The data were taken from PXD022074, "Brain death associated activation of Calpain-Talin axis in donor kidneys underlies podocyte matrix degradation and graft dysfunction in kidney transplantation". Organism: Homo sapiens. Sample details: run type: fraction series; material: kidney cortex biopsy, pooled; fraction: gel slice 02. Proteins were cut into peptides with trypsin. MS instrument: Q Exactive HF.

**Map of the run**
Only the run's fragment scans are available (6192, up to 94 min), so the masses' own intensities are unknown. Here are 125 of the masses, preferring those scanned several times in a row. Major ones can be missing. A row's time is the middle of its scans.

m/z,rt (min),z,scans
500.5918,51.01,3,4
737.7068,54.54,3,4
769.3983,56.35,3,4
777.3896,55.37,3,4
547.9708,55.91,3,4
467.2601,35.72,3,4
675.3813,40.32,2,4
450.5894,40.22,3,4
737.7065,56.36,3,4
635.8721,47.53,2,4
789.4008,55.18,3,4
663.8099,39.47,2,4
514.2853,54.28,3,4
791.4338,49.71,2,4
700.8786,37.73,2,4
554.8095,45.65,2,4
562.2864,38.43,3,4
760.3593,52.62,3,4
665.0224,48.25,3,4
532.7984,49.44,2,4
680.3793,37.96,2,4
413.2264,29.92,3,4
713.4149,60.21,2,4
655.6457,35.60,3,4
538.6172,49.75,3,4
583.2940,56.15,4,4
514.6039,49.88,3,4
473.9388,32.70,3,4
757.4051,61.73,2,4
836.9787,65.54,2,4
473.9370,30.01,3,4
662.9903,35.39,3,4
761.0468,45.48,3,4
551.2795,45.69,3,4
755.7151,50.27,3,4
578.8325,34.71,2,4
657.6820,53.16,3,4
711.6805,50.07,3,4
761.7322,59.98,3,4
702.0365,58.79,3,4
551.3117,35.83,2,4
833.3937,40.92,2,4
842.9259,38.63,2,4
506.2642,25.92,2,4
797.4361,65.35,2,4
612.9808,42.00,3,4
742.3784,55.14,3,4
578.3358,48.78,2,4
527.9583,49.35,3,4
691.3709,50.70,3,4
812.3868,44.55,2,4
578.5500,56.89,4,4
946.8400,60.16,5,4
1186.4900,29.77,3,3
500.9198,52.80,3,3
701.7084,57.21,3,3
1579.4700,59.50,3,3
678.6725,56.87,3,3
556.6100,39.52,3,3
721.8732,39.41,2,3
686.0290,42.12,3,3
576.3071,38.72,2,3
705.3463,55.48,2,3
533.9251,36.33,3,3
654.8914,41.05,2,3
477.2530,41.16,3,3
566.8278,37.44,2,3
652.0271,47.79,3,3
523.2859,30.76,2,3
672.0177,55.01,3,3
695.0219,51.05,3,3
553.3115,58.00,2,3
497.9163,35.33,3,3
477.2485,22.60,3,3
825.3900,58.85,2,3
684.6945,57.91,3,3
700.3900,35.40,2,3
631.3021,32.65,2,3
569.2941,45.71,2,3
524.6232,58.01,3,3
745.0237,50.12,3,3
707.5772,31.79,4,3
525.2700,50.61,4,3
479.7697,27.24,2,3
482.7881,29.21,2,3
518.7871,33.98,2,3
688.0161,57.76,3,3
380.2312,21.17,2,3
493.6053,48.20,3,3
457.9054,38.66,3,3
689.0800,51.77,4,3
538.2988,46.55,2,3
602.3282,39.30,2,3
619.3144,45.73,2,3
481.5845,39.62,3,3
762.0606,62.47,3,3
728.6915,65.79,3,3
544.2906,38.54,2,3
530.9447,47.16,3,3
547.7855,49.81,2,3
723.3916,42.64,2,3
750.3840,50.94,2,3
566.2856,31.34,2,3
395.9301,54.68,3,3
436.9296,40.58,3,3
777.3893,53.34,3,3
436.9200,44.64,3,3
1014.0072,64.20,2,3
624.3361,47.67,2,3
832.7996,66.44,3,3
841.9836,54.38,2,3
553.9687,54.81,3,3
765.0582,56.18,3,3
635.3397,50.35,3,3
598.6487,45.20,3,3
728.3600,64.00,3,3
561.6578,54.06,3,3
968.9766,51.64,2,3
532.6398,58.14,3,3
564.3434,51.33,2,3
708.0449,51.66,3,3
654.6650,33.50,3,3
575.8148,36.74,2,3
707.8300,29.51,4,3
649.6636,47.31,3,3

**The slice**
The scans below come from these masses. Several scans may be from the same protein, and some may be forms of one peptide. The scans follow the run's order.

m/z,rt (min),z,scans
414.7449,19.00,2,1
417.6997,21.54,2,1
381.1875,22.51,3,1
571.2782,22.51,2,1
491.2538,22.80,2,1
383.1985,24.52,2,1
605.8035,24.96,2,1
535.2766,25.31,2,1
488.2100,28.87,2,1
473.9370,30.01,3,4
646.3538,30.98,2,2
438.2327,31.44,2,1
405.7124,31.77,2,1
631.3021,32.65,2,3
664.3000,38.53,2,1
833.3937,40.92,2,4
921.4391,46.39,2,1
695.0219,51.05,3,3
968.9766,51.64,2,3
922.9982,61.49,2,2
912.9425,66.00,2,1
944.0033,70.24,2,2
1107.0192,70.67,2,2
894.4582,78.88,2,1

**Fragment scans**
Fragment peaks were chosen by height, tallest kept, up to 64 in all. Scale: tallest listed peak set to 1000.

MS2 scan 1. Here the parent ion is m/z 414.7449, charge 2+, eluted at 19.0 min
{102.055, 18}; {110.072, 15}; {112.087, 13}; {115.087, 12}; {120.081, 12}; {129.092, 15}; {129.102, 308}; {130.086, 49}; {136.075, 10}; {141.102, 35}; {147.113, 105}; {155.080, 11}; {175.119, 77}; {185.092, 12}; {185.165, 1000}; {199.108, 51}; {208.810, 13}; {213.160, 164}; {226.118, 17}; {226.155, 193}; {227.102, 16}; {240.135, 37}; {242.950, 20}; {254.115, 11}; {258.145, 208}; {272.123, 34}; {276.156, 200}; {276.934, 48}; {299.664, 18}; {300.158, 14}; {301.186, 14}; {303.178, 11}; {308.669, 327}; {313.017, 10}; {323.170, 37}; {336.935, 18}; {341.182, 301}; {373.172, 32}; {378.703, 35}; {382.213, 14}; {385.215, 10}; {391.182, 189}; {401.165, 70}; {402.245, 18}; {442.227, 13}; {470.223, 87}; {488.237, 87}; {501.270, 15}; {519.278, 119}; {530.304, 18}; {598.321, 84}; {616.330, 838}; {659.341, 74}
Candidates, best first: {"LVPKDEK": "firm"}
Protein: E3 ubiquitin-protein ligase HUWE1 (HUWE1, Q7Z6Z7)
Ions assigned:
y1 147.113
y2 276.156
y3 391.182
y4 519.278
y5 616.330
y5 2+ 308.669
b2 213.160
y1-H2O 129.102
y1-NH3 130.086
y2-H2O 258.145
y3-H2O 373.172
y4-H2O 501.270
y5-H2O 598.321
y5-H2O 2+ 299.664
y5-NH3 2+ 300.158
a2 185.165
int PK 226.155
int PKD 341.182
int PKDE 470.223
immonium E 102.055

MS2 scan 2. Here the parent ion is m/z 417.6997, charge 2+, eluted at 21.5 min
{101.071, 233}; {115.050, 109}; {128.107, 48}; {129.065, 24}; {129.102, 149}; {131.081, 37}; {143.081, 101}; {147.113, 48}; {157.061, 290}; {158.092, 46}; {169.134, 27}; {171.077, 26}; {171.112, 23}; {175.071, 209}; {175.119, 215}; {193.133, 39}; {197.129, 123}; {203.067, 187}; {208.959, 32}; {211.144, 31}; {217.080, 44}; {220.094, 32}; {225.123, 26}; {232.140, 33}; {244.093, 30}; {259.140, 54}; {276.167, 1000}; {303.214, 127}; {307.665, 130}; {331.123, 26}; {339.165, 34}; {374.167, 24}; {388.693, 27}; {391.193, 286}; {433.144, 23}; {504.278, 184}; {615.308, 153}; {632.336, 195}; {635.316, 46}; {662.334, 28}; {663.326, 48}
Candidates, best first: {"SDQIDTR": "firm"}
Protein: Cubilin (CUBN, O60494)
Ions assigned:
y1 175.119
y2 276.167
y3 391.193
y4 504.278
y5 632.336
b2 203.067
b3 331.123
y1-NH3 158.092
y2-NH3 259.140
y3-NH3 374.167
y5-NH3 615.308
y5-H2O 2+ 307.665
a2 175.071
int DT 217.080
int DQ 244.093
immonium Q 101.071

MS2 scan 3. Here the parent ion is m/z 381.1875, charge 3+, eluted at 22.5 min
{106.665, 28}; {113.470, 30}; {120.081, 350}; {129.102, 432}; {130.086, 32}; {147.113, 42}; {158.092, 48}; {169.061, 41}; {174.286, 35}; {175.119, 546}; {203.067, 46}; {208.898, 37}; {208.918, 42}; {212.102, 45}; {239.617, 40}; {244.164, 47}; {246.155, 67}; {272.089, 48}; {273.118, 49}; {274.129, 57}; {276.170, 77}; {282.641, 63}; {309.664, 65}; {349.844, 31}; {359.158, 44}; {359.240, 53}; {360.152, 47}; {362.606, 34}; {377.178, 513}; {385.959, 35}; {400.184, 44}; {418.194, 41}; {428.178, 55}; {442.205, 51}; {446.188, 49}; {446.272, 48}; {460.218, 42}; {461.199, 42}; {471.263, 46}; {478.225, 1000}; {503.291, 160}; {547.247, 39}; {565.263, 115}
Candidates, best first: {"FKSDSVTSDR": "firm"}
Protein: Cubilin (CUBN, O60494)
Ions assigned:
y1 175.119
y3 377.178
b2 276.170
b4 478.225
b4 2+ 239.617
b5 565.263
y1-NH3 158.092
y2-NH3 273.118
y3-NH3 360.152
b4-H2O 460.218
b4-NH3 461.199
b5-H2O 547.247
b5-H2O 2+ 274.129
b8-NH3 2+ 418.194
int SD 203.067
immonium F 120.081

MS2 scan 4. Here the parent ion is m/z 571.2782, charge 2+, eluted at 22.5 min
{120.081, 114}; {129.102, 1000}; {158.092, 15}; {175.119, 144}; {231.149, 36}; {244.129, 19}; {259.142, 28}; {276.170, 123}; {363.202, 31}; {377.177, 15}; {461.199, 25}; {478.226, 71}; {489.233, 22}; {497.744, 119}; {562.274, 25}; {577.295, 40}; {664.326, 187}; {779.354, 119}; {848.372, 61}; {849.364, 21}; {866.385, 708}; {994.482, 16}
The same neutral mass as scan 3, at another charge and at about the same time. The peaks in common include that scan's b2, b4, y1 and y3.
Candidates, best first: {"FKSDSVTSDR": "firm"}
Protein: Cubilin (CUBN, O60494)
Ions assigned:
y1 175.119
y3 377.177
y5 577.295
y7 779.354
y8 866.385
y9 994.482
y9 2+ 497.744
b2 276.170
b3 363.202
b4 478.226
b6 664.326
y1-NH3 158.092
y8-H2O 848.372
y8-NH3 849.364
y9-NH3 2+ 489.233
b2-NH3 259.142
b4-NH3 461.199
parent-H2O 2+ 562.274
immonium F 120.081

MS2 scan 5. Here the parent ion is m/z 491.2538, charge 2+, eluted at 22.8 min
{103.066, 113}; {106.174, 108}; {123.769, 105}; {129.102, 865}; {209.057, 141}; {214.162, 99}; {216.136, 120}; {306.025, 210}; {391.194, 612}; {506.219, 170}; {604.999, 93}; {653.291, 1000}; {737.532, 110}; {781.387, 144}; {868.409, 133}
Candidates, best first: {"LSKFDSER": "firm"}
Protein: AP-2 complex subunit mu (AP2M1, Q96CW1)
Ions assigned:
y3 391.194
y4 506.219
y5 653.291
y6 781.387
y7 868.409
int SK 216.136

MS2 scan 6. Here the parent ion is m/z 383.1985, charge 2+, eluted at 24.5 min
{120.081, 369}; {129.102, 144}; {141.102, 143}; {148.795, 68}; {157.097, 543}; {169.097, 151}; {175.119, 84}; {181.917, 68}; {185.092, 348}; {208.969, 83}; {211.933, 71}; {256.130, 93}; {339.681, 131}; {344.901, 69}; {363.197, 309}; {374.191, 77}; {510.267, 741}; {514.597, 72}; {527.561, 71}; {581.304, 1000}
Candidates, best first: {"SPAFTSR": "firm"}
Protein: E3 ubiquitin-protein ligase HUWE1 (HUWE1, Q7Z6Z7)
Ions assigned:
y1 175.119
y3 363.197
y4 510.267
y5 581.304
y6 2+ 339.681
b2 185.092
b3 256.130
a2 157.097
parent-H2O 2+ 374.191
int PA-CO 141.102
int PA 169.097
immonium F 120.081

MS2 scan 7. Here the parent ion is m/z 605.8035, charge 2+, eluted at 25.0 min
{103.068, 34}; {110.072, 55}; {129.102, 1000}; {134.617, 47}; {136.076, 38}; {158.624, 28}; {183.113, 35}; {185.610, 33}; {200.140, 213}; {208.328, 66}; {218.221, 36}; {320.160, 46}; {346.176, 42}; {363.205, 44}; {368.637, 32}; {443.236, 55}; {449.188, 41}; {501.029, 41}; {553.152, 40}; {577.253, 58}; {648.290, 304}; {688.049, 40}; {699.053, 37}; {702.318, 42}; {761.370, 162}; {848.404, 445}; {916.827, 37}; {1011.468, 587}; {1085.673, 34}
Candidates, best first: {"AKYSIAQC[+57.0215]GGR": "firm"}
Protein: Cubilin (CUBN, O60494)
Ions assigned:
y4 449.188
y5 577.253
y6 648.290
y7 761.370
y8 848.404
y9 1011.468
b2 200.140
b3 363.205
b2-NH3 183.113
b3-NH3 346.176
immonium Y 136.076

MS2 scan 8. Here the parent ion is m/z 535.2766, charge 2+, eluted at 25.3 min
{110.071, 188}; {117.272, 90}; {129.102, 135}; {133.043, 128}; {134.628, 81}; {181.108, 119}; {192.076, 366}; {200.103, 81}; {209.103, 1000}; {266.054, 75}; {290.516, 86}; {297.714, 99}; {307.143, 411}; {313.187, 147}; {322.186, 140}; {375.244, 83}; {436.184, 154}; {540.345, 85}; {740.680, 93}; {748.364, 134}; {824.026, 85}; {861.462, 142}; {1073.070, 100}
Candidates, best first: {"AHIAQLC[+57.0215]EK": "good"}
Protein: Clathrin heavy chain 1 (CLTC, Q00610) (or a close relative)
Ions assigned:
y3 436.184
y6 748.364
b2 209.103
b3 322.186
y1-H2O 129.102
a2 181.108
int AQ 200.103
int IAQ 313.187
immonium H 110.071
immonium C(cam) 133.043

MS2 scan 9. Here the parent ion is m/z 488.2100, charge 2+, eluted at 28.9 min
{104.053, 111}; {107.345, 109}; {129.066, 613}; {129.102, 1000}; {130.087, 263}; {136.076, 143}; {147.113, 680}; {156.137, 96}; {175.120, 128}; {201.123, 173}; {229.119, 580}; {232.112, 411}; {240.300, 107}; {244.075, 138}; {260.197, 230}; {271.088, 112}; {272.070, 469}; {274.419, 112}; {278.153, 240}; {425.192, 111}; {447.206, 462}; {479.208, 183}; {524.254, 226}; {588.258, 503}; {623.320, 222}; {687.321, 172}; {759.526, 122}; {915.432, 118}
Candidates, best first: {"QC[+57.0215]VYM[+15.9949]MK": "good"}
Protein: Cubilin (CUBN, O60494)
Ions assigned:
y1 147.113
y2 278.153
y3 425.192
y4 588.258
y5 687.321
y1-H2O 129.102
y1-NH3 130.087
y4-CH4SO 524.254
y5-CH4SO 623.320
b2-H2O 271.088
b2-NH3 272.070
parent-H2O 2+ 479.208
immonium M 104.053
immonium Y 136.076

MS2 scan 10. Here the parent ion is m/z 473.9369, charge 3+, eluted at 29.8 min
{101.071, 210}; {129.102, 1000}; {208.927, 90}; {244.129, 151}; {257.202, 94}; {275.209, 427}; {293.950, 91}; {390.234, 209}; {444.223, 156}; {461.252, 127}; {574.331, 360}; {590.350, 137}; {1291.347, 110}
Candidates, best first: {"KFQGLQQTVDKK": "good"}
Protein: Cubilin (CUBN, O60494)
Ions assigned:
y2 275.209
y3 390.234
y5 590.350
b4 461.252
b5 574.331
y1-H2O 129.102
b4-NH3 444.223
int DK 244.129
immonium Q 101.071

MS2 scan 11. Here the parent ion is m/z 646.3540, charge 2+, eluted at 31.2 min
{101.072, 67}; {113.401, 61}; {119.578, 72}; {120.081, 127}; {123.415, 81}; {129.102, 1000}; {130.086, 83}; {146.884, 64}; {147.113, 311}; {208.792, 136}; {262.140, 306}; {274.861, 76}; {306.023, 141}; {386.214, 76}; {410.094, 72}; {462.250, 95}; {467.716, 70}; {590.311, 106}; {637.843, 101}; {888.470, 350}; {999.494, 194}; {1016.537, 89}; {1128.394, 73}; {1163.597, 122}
Relative to scan 10, this peptide measures about 128.10 Da lighter. Shifted by that mass: scan 10's y2 to 147.113 (y1 here), y3 to 262.140 (y2 here), y5 to 462.250 (y4 here).
Candidates, best first: {"KFQGLQQTVDK": "firm"}
Protein: Cubilin (CUBN, O60494)
Ions assigned:
y1 147.113
y2 262.140
y4 462.250
y5 590.311
y8 888.470
y9 1016.537
y10 1163.597
y1-H2O 129.102
y1-NH3 130.086
y9-NH3 999.494
b3-H2O 386.214
parent-NH3 2+ 637.843
immonium Q 101.072
immonium F 120.081

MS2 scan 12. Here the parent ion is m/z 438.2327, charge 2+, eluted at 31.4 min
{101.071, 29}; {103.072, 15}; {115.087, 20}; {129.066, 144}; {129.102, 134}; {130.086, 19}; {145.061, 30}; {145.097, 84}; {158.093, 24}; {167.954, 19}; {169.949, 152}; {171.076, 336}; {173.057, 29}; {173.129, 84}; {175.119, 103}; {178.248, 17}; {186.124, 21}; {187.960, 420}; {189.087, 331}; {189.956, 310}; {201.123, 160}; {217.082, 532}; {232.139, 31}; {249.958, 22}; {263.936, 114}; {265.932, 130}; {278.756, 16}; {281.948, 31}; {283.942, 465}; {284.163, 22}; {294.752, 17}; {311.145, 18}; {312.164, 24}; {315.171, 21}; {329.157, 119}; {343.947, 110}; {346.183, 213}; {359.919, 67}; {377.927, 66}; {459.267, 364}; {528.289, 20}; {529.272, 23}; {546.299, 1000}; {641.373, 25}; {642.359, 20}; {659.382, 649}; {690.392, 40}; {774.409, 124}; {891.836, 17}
Candidates, best first: {"TDLSINGR": "firm"}
Protein: Cubilin (CUBN, O60494)
Ions assigned:
y1 175.119
y2 232.139
y3 346.183
y4 459.267
y5 546.299
y6 659.382
y7 774.409
b2 217.082
y1-NH3 158.093
y3-NH3 329.157
y5-H2O 528.289
y5-NH3 529.272
y6-H2O 641.373
y6-NH3 642.359
a2 189.087
int LS-CO 173.129
int LS 201.123

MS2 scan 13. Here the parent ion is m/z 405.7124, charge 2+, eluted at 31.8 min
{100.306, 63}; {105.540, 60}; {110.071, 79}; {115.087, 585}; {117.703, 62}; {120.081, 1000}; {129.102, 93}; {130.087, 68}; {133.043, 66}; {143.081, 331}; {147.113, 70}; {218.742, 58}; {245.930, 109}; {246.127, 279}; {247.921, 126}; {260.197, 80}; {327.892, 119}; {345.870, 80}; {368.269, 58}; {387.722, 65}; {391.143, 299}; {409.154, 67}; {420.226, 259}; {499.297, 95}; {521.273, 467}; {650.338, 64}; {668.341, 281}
Candidates, best first: {"AAFTC[+57.0215]IK": "firm"}
Protein: E3 ubiquitin-protein ligase HUWE1 (HUWE1, Q7Z6Z7)
Ions assigned:
y1 147.113
y2 260.197
y3 420.226
y4 521.273
y5 668.341
b2 143.081
y1-H2O 129.102
y1-NH3 130.087
y5-H2O 650.338
a2 115.087
int FTC[+57.0215]-H2O 391.143
int FTC[+57.0215] 409.154
immonium F 120.081
immonium C(cam) 133.043

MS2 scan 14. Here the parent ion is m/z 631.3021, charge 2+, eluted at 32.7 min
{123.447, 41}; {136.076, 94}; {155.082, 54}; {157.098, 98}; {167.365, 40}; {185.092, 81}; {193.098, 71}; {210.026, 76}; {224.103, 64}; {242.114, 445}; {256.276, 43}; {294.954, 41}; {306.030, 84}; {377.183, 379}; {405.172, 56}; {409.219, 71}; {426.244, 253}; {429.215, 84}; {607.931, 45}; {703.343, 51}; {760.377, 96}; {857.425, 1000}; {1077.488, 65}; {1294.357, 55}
Candidates, best first: {"SPGYPGNYPPGR": "firm"}
Protein: Cubilin (CUBN, O60494)
Ions assigned:
y4 426.244
y6 703.343
y7 760.377
y8 857.425
y8 2+ 429.215
b2 185.092
b3 242.114
b4 405.172
y4-NH3 409.219
b3-H2O 224.103
a2 157.098
a4 377.183
int PG 155.082
immonium Y 136.076

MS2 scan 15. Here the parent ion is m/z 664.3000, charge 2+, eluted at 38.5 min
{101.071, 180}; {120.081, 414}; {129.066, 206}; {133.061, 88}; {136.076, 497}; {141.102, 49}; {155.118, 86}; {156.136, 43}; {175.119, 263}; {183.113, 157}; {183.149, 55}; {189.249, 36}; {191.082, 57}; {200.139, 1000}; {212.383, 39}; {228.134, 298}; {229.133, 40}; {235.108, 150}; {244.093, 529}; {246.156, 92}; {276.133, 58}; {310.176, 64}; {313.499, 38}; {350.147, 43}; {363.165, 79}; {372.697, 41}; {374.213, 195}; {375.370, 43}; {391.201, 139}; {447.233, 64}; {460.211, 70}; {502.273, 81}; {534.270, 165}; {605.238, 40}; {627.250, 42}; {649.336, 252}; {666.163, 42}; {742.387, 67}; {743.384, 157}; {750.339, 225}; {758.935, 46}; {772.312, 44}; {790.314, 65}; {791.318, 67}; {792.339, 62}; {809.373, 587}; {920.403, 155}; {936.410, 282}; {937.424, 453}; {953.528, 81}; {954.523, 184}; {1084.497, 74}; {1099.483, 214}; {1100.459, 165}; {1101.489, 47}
Candidates, best first: {"GADFQC[+57.0215]FQQAR": "good"}
Protein: Collagen alpha-1(XVIII) chain (COL18A1, P39060)
Ions assigned:
y1 175.119
y2 246.156
y3 374.213
y4 502.273
y5 649.336
y6 809.373
y7 937.424
y8 1084.497
b2 129.066
b3 244.093
y2-NH3 229.133
y6-NH3 792.339
y7-NH3 920.403
a2 101.071
int FQ 276.133
immonium F 120.081
Probable second peptide in the scan: NLYWTDSHYK, charge 2, m/z 663.81; its peaks: b2 228.134, y2 310.176, y3 447.233, y4 534.270, y6 750.339, y8 1099.483

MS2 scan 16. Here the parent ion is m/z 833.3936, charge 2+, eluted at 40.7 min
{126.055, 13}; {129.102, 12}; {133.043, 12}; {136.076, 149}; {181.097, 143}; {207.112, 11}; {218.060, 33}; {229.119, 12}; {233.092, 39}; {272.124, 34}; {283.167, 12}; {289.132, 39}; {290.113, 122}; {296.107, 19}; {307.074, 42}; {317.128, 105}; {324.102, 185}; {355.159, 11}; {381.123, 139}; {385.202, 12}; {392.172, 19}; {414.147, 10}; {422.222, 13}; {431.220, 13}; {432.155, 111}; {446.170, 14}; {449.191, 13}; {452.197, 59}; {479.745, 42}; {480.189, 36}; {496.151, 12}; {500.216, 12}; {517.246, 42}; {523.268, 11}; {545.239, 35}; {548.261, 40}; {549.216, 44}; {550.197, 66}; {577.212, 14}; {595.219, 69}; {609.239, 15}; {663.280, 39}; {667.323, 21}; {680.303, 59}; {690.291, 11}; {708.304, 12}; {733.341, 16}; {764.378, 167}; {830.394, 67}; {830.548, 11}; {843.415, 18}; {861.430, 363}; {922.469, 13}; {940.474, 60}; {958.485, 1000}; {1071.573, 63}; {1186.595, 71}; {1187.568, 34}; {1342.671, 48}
Candidates, best first: {"YC[+57.0215]GVDLPPPGSTTSSK": "firm"}
Protein: Cubilin (CUBN, O60494)
Ions assigned:
y4 422.222
y5 523.268
y7 667.323
y8 764.378
y9 861.430
y9 2+ 431.220
y10 958.485
y10 2+ 479.745
y11 1071.573
y12 1186.595
y14 1342.671
b2 324.102
b3 381.123
b4 480.189
b5 595.219
b6 708.304
y1-H2O 129.102
y9-H2O 843.415
y10-H2O 940.474
b5-H2O 577.212
b6-H2O 690.291
a2 296.107
a4 452.197
a6 680.303
int C[+57.0215]G 218.060
int DL 229.119
int GVD 272.124
int C[+57.0215]GV 317.128
int C[+57.0215]GVD 432.155
immonium C(cam) 133.043
immonium Y 136.076

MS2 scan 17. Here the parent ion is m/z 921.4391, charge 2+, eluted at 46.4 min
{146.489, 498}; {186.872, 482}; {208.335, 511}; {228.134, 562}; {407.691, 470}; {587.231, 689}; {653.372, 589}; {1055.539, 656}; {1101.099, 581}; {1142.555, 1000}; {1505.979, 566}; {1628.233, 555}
Candidates, best first: {"LNDEDLSEC[+57.0215]LHQIQK": "good"}
Protein: Cubilin (CUBN, O60494)
Ions assigned:
y5 653.372
y8 1055.539
y9 1142.555
b2 228.134
b5 587.231

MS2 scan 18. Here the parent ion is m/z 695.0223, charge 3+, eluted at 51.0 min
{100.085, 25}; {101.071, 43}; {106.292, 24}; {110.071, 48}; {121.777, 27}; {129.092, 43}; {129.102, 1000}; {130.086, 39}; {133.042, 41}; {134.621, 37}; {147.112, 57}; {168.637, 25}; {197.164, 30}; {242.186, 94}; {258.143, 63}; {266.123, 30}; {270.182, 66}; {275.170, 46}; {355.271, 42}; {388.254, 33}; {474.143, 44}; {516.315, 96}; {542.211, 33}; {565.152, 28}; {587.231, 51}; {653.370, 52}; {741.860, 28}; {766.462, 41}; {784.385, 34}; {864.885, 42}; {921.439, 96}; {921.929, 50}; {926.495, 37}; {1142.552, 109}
Candidates, best first: {"IKLNDEDLSEC[+57.0215]LHQIQK": "firm"}
Protein: Cubilin (CUBN, O60494)
Ions assigned:
y1 147.112
y2 275.170
y3 388.254
y4 516.315
y5 653.370
y6 766.462
y7 926.495
y9 1142.552
y14 2+ 864.885
y15 2+ 921.439
b2 242.186
b3 355.271
b13 2+ 784.385
y1-H2O 129.102
y1-NH3 130.086
y2-NH3 258.143
y12-NH3 2+ 741.860
int NDED 474.143
immonium Q 101.071
immonium H 110.071
immonium C(cam) 133.042

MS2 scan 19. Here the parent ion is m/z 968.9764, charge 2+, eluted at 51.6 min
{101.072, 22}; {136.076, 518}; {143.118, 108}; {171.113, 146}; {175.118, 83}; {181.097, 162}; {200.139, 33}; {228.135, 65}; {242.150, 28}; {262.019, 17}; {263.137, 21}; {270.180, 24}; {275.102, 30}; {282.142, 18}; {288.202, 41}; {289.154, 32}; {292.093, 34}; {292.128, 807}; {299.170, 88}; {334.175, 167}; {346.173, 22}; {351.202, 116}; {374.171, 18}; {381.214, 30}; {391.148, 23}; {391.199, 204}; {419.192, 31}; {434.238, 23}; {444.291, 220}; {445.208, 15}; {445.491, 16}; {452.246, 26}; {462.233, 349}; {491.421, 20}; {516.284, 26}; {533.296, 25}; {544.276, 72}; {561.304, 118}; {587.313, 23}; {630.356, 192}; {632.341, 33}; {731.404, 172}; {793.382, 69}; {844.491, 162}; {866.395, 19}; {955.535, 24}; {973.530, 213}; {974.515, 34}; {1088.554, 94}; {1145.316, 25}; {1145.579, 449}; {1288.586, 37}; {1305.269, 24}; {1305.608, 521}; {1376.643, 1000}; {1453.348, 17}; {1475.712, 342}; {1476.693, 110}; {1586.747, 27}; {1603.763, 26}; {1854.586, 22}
Candidates, best first: {"AVYQVAC[+57.0215]GDELTGEGVIR": "firm"}
Protein: Cubilin (CUBN, O60494)
Ions assigned:
y1 175.118
y2 288.202
y4 444.291
y6 630.356
y7 731.404
y8 844.491
y9 973.530
y10 1088.554
y11 1145.579
y12 1305.608
y13 1376.643
y14 1475.712
y15 1603.763
b2 171.113
b3 334.175
b4 462.233
b5 561.304
b6 632.341
y12-NH3 1288.586
y15-NH3 1586.747
y15-H2O 2+ 793.382
b4-NH3 445.208
b5-NH3 544.276
a2 143.118
a4 434.238
int QV-CO 200.139
int QV 228.135
int VY 263.137
int GVI 270.180
int YQ 292.128
int QVA 299.170
int VYQ 391.199
immonium Q 101.072
immonium Y 136.076

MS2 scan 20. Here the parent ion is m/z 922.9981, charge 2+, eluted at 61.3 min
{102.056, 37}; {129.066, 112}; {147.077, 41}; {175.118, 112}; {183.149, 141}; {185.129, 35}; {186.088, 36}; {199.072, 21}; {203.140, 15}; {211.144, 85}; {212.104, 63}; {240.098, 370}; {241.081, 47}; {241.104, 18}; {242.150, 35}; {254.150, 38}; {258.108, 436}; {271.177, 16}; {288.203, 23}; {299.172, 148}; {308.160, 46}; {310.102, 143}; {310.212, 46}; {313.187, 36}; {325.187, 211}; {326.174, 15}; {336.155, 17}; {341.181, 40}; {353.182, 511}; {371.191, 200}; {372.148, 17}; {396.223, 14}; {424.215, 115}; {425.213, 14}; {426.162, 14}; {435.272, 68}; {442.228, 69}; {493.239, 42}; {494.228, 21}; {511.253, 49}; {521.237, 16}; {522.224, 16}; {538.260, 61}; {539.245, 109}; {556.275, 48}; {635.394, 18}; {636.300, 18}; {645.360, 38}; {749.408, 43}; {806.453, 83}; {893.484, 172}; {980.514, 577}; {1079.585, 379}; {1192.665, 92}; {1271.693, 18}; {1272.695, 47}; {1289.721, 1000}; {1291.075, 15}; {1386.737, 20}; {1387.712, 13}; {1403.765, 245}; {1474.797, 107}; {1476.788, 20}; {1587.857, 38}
Candidates, best first: {"EQLANPIVSSGNSLFLR": "firm"}
Protein: Cubilin (CUBN, O60494)
Ions assigned:
y1 175.118
y2 288.203
y3 435.272
y5 635.394
y7 806.453
y8 893.484
y9 980.514
y10 1079.585
y11 1192.665
y12 1289.721
y12 2+ 645.360
y13 1403.765
y14 1474.797
b2 258.108
b3 371.191
b4 442.228
b5 556.275
y2-NH3 271.177
y12-NH3 1272.695
y13-NH3 1386.737
b2-H2O 240.098
b2-NH3 241.081
b3-H2O 353.182
b4-H2O 424.215
b5-H2O 538.260
b5-NH3 539.245
b6-NH3 636.300
a1 102.056
int PI-CO 183.149
int LA 185.129
int AN 186.088
int PI 211.144
int NP 212.104
int QL 242.150
int LAN 299.172
int PIV 310.212
int QLA 313.187
int NPI 325.187
int LANP 396.223

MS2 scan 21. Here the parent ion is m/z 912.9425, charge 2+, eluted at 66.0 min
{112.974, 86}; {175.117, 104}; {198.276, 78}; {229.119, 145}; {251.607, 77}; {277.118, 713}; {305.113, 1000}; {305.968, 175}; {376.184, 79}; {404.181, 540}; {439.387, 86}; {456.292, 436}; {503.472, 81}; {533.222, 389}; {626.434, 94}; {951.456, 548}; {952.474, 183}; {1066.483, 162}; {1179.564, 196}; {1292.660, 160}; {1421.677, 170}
Candidates, best first: {"[+42.0106]-DFVEILDGGHEDAPLR": "good"}
Protein: Cubilin (CUBN, O60494)
Ions assigned:
y1 175.117
y4 456.292
y9 951.456
y10 1066.483
y11 1179.564
y12 1292.660
y13 1421.677
b2 305.113
b3 404.181
b4 533.222
a2 277.118
a3 376.184
int VE 229.119

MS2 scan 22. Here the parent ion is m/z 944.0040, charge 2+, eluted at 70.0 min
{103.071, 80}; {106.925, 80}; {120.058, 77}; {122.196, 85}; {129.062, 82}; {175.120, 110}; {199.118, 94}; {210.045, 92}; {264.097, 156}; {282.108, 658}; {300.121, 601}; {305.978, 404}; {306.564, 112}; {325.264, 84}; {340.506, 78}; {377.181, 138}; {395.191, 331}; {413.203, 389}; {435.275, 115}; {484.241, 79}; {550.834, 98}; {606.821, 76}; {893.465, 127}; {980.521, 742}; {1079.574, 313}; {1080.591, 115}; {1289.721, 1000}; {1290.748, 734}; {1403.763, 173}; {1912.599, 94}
Against scan 20, the neutral mass is about 42.01 Da heavier. Shared peaks include scan 20's y1, y3, y9, y10, y12 and y13. Shifted by that mass: that scan's b2 to 300.121, b3 to 413.203, b4 to 484.241.
Candidates, best first: {"[+42.0106]-EQLANPIVSSGNSLFLR": "good"}
Protein: Cubilin (CUBN, O60494)
Ions assigned:
y1 175.120
y3 435.275
y9 980.521
y10 1079.574
y12 1289.721
y13 1403.763
b2 300.121
b3 413.203
b4 484.241
b2-H2O 282.108
b3-H2O 395.191

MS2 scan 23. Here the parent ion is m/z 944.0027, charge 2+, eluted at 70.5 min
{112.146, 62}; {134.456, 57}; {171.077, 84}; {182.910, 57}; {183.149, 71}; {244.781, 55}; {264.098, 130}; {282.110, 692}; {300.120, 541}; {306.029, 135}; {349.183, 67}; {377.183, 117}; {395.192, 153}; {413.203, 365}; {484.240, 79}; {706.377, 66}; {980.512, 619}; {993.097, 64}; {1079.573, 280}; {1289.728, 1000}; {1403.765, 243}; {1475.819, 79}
Candidates, best first: {"[+42.0106]-EQLANPIVSSGNSLFLR": "speculative"}
Protein: Cubilin (CUBN, O60494), if the peptide is right
Ions assigned:
y9 980.512
y10 1079.573
y12 1289.728
y13 1403.765
b2 300.120
b3 413.203
b4 484.240
b2-H2O 282.110
b3-H2O 395.192

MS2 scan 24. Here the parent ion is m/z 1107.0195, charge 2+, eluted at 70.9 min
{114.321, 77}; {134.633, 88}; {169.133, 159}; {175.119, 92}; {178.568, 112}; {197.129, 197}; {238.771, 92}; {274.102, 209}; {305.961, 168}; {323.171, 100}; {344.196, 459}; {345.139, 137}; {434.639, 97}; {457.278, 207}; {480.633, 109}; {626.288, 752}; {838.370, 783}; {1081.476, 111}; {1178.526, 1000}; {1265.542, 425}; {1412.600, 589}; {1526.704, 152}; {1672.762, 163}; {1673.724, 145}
Candidates, best first: {"TGDAPVFLFSPGWPDSYSNR": "firm"}
Protein: Cubilin (CUBN, O60494)
Ions assigned:
y1 175.119
y5 626.288
y7 838.370
y9 1081.476
y10 1178.526
y11 1265.542
y12 1412.600
y14 1672.762
b3 274.102
b4 345.139
int PV-CO 169.133
int PV 197.129
int PVF 344.196
int PVFL 457.278

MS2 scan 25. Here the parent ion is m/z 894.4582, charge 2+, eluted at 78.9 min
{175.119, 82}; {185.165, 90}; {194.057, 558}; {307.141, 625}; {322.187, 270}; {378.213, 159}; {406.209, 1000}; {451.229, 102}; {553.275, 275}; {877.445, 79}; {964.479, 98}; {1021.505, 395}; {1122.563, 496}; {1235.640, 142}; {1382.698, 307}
Candidates, best first: no confident match

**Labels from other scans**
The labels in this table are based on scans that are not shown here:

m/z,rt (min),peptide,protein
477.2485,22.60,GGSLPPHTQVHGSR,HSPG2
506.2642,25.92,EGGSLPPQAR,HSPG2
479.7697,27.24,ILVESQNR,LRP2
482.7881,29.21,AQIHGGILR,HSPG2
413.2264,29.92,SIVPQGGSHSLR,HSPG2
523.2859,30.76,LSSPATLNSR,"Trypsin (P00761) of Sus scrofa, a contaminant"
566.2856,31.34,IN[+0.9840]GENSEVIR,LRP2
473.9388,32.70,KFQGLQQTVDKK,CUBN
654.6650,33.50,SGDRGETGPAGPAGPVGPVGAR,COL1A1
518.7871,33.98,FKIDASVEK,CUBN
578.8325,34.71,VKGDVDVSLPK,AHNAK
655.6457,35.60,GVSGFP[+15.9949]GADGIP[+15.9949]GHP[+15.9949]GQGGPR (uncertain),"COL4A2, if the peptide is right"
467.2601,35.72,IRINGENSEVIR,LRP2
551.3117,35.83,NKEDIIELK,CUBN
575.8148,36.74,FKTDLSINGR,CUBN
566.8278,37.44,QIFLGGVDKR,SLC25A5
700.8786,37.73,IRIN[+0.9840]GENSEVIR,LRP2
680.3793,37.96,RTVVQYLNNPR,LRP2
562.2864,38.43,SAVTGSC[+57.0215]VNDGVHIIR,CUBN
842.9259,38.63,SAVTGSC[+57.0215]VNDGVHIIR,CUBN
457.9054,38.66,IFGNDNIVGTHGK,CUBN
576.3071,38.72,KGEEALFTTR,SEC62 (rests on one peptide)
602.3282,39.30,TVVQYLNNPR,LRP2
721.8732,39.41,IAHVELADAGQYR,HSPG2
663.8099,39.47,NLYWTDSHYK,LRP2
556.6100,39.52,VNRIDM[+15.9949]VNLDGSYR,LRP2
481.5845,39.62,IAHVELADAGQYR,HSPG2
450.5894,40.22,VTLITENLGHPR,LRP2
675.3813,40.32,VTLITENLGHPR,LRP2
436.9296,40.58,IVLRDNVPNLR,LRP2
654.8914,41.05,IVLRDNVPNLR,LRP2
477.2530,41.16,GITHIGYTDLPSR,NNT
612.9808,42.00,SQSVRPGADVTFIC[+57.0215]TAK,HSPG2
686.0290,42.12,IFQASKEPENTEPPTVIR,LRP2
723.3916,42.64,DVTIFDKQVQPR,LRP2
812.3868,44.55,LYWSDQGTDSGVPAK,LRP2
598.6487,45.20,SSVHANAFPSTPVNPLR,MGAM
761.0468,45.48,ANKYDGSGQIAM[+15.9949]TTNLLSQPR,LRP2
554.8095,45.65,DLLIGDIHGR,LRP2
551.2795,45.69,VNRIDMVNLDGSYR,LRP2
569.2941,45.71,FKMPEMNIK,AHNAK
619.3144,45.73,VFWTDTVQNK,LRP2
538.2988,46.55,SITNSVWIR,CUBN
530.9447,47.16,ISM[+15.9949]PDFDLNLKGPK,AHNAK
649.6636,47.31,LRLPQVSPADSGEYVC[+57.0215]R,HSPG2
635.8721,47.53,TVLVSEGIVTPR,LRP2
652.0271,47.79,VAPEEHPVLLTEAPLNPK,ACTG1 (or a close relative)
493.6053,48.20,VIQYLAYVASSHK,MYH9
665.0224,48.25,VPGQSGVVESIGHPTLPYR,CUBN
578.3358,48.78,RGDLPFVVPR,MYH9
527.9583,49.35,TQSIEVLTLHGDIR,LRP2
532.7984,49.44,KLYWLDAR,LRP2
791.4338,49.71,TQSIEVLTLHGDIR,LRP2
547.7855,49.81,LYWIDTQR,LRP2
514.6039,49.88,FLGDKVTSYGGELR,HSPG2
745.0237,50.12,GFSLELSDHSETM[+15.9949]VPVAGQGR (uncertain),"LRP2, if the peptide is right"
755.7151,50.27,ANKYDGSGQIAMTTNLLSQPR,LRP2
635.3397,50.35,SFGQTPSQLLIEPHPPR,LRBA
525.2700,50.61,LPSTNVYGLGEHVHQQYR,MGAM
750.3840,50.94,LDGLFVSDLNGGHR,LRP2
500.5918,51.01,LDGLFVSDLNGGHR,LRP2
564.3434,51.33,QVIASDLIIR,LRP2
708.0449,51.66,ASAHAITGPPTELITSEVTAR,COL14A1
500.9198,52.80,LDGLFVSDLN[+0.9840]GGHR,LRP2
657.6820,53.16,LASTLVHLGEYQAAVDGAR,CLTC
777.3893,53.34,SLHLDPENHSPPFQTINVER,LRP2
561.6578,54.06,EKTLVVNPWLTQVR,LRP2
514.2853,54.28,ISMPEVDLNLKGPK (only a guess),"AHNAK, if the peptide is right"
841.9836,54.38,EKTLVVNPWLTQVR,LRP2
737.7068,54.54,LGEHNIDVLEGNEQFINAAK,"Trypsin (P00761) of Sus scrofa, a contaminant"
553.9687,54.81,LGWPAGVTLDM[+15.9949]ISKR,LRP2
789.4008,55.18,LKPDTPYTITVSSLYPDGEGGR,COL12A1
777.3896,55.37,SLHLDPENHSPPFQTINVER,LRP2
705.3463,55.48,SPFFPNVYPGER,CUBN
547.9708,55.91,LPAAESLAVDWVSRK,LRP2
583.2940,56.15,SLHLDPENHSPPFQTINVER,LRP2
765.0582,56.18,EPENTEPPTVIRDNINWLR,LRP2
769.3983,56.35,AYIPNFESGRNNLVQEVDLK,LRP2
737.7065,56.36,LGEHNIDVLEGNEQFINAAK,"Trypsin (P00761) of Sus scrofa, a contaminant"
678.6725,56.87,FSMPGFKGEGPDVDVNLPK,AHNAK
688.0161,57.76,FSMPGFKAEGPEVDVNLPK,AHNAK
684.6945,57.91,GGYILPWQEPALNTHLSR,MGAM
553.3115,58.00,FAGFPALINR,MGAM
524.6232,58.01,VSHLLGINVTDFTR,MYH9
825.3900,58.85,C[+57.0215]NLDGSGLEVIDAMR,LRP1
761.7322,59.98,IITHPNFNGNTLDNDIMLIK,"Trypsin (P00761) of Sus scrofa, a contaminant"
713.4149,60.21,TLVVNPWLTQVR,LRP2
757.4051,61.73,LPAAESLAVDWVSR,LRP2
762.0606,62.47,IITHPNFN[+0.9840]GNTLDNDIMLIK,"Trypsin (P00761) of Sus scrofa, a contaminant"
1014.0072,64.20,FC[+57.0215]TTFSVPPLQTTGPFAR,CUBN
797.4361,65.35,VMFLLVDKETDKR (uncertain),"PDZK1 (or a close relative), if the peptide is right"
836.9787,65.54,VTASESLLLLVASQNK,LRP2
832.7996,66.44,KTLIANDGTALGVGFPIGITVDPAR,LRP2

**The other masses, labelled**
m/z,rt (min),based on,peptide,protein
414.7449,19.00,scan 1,LVPKDEK,HUWE1
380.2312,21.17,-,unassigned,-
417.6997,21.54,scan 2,SDQIDTR,CUBN
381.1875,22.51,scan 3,FKSDSVTSDR,CUBN
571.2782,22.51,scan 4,FKSDSVTSDR,CUBN
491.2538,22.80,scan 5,LSKFDSER,AP2M1
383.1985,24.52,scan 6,SPAFTSR,HUWE1
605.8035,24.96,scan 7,AKYSIAQC[+57.0215]GGR,CUBN
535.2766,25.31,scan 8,AHIAQLC[+57.0215]EK,CLTC (or a close relative)
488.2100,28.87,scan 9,QC[+57.0215]VYM[+15.9949]MK,CUBN
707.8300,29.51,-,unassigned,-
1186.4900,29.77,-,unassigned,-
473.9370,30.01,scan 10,KFQGLQQTVDKK,CUBN
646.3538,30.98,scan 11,KFQGLQQTVDK,CUBN
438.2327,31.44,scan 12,TDLSINGR,CUBN
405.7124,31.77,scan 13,AAFTC[+57.0215]IK,HUWE1
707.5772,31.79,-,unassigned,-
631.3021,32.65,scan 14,SPGYPGNYPPGR,CUBN
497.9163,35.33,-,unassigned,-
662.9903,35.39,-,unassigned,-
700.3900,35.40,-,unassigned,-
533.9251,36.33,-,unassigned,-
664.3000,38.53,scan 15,GADFQC[+57.0215]FQQAR,COL18A1
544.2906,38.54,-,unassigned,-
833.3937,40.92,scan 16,YC[+57.0215]GVDLPPPGSTTSSK,CUBN
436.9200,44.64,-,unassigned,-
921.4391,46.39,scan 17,LNDEDLSEC[+57.0215]LHQIQK,CUBN
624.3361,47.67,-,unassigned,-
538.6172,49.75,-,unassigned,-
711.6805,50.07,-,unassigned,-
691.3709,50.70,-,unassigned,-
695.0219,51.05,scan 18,IKLNDEDLSEC[+57.0215]LHQIQK,CUBN
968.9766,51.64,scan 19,AVYQVAC[+57.0215]GDELTGEGVIR,CUBN
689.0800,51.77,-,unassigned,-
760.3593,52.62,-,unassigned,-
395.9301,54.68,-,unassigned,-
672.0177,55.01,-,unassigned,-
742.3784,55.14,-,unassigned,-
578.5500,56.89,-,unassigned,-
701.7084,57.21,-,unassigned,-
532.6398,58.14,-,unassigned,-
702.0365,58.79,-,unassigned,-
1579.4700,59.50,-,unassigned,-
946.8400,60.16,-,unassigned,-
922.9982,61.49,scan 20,EQLANPIVSSGNSLFLR,CUBN
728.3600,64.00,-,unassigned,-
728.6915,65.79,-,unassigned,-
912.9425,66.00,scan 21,[+42.0106]-DFVEILDGGHEDAPLR,CUBN
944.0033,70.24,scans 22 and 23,[+42.0106]-EQLANPIVSSGNSLFLR,CUBN
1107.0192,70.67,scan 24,TGDAPVFLFSPGWPDSYSNR,CUBN
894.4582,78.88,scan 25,unassigned,-

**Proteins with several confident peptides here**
- Scans 1, 6 and 13: 3 peptides of E3 ubiquitin-protein ligase HUWE1 (HUWE1, Q7Z6Z7). These scans cover residues 974-980, 1248-1254 and 3127-3133 of its 4374 residues.
- Scans 2, 3, 4, 7, 9, 10, 11, 12, 14, 16, 17, 18, 19, 20, 21, 22 and 24: 15 peptides of Cubilin (CUBN, O60494). These scans cover residues 71-87, 123-134, 603-614, 733-739, 811-828, 1145-1151, 1350-1365, 1490-1497, 1584-1600, 1678-1693, 1984-2003, 2329-2339 and 3489-3498 of its 3623 residues. Scan 23 may belong here too.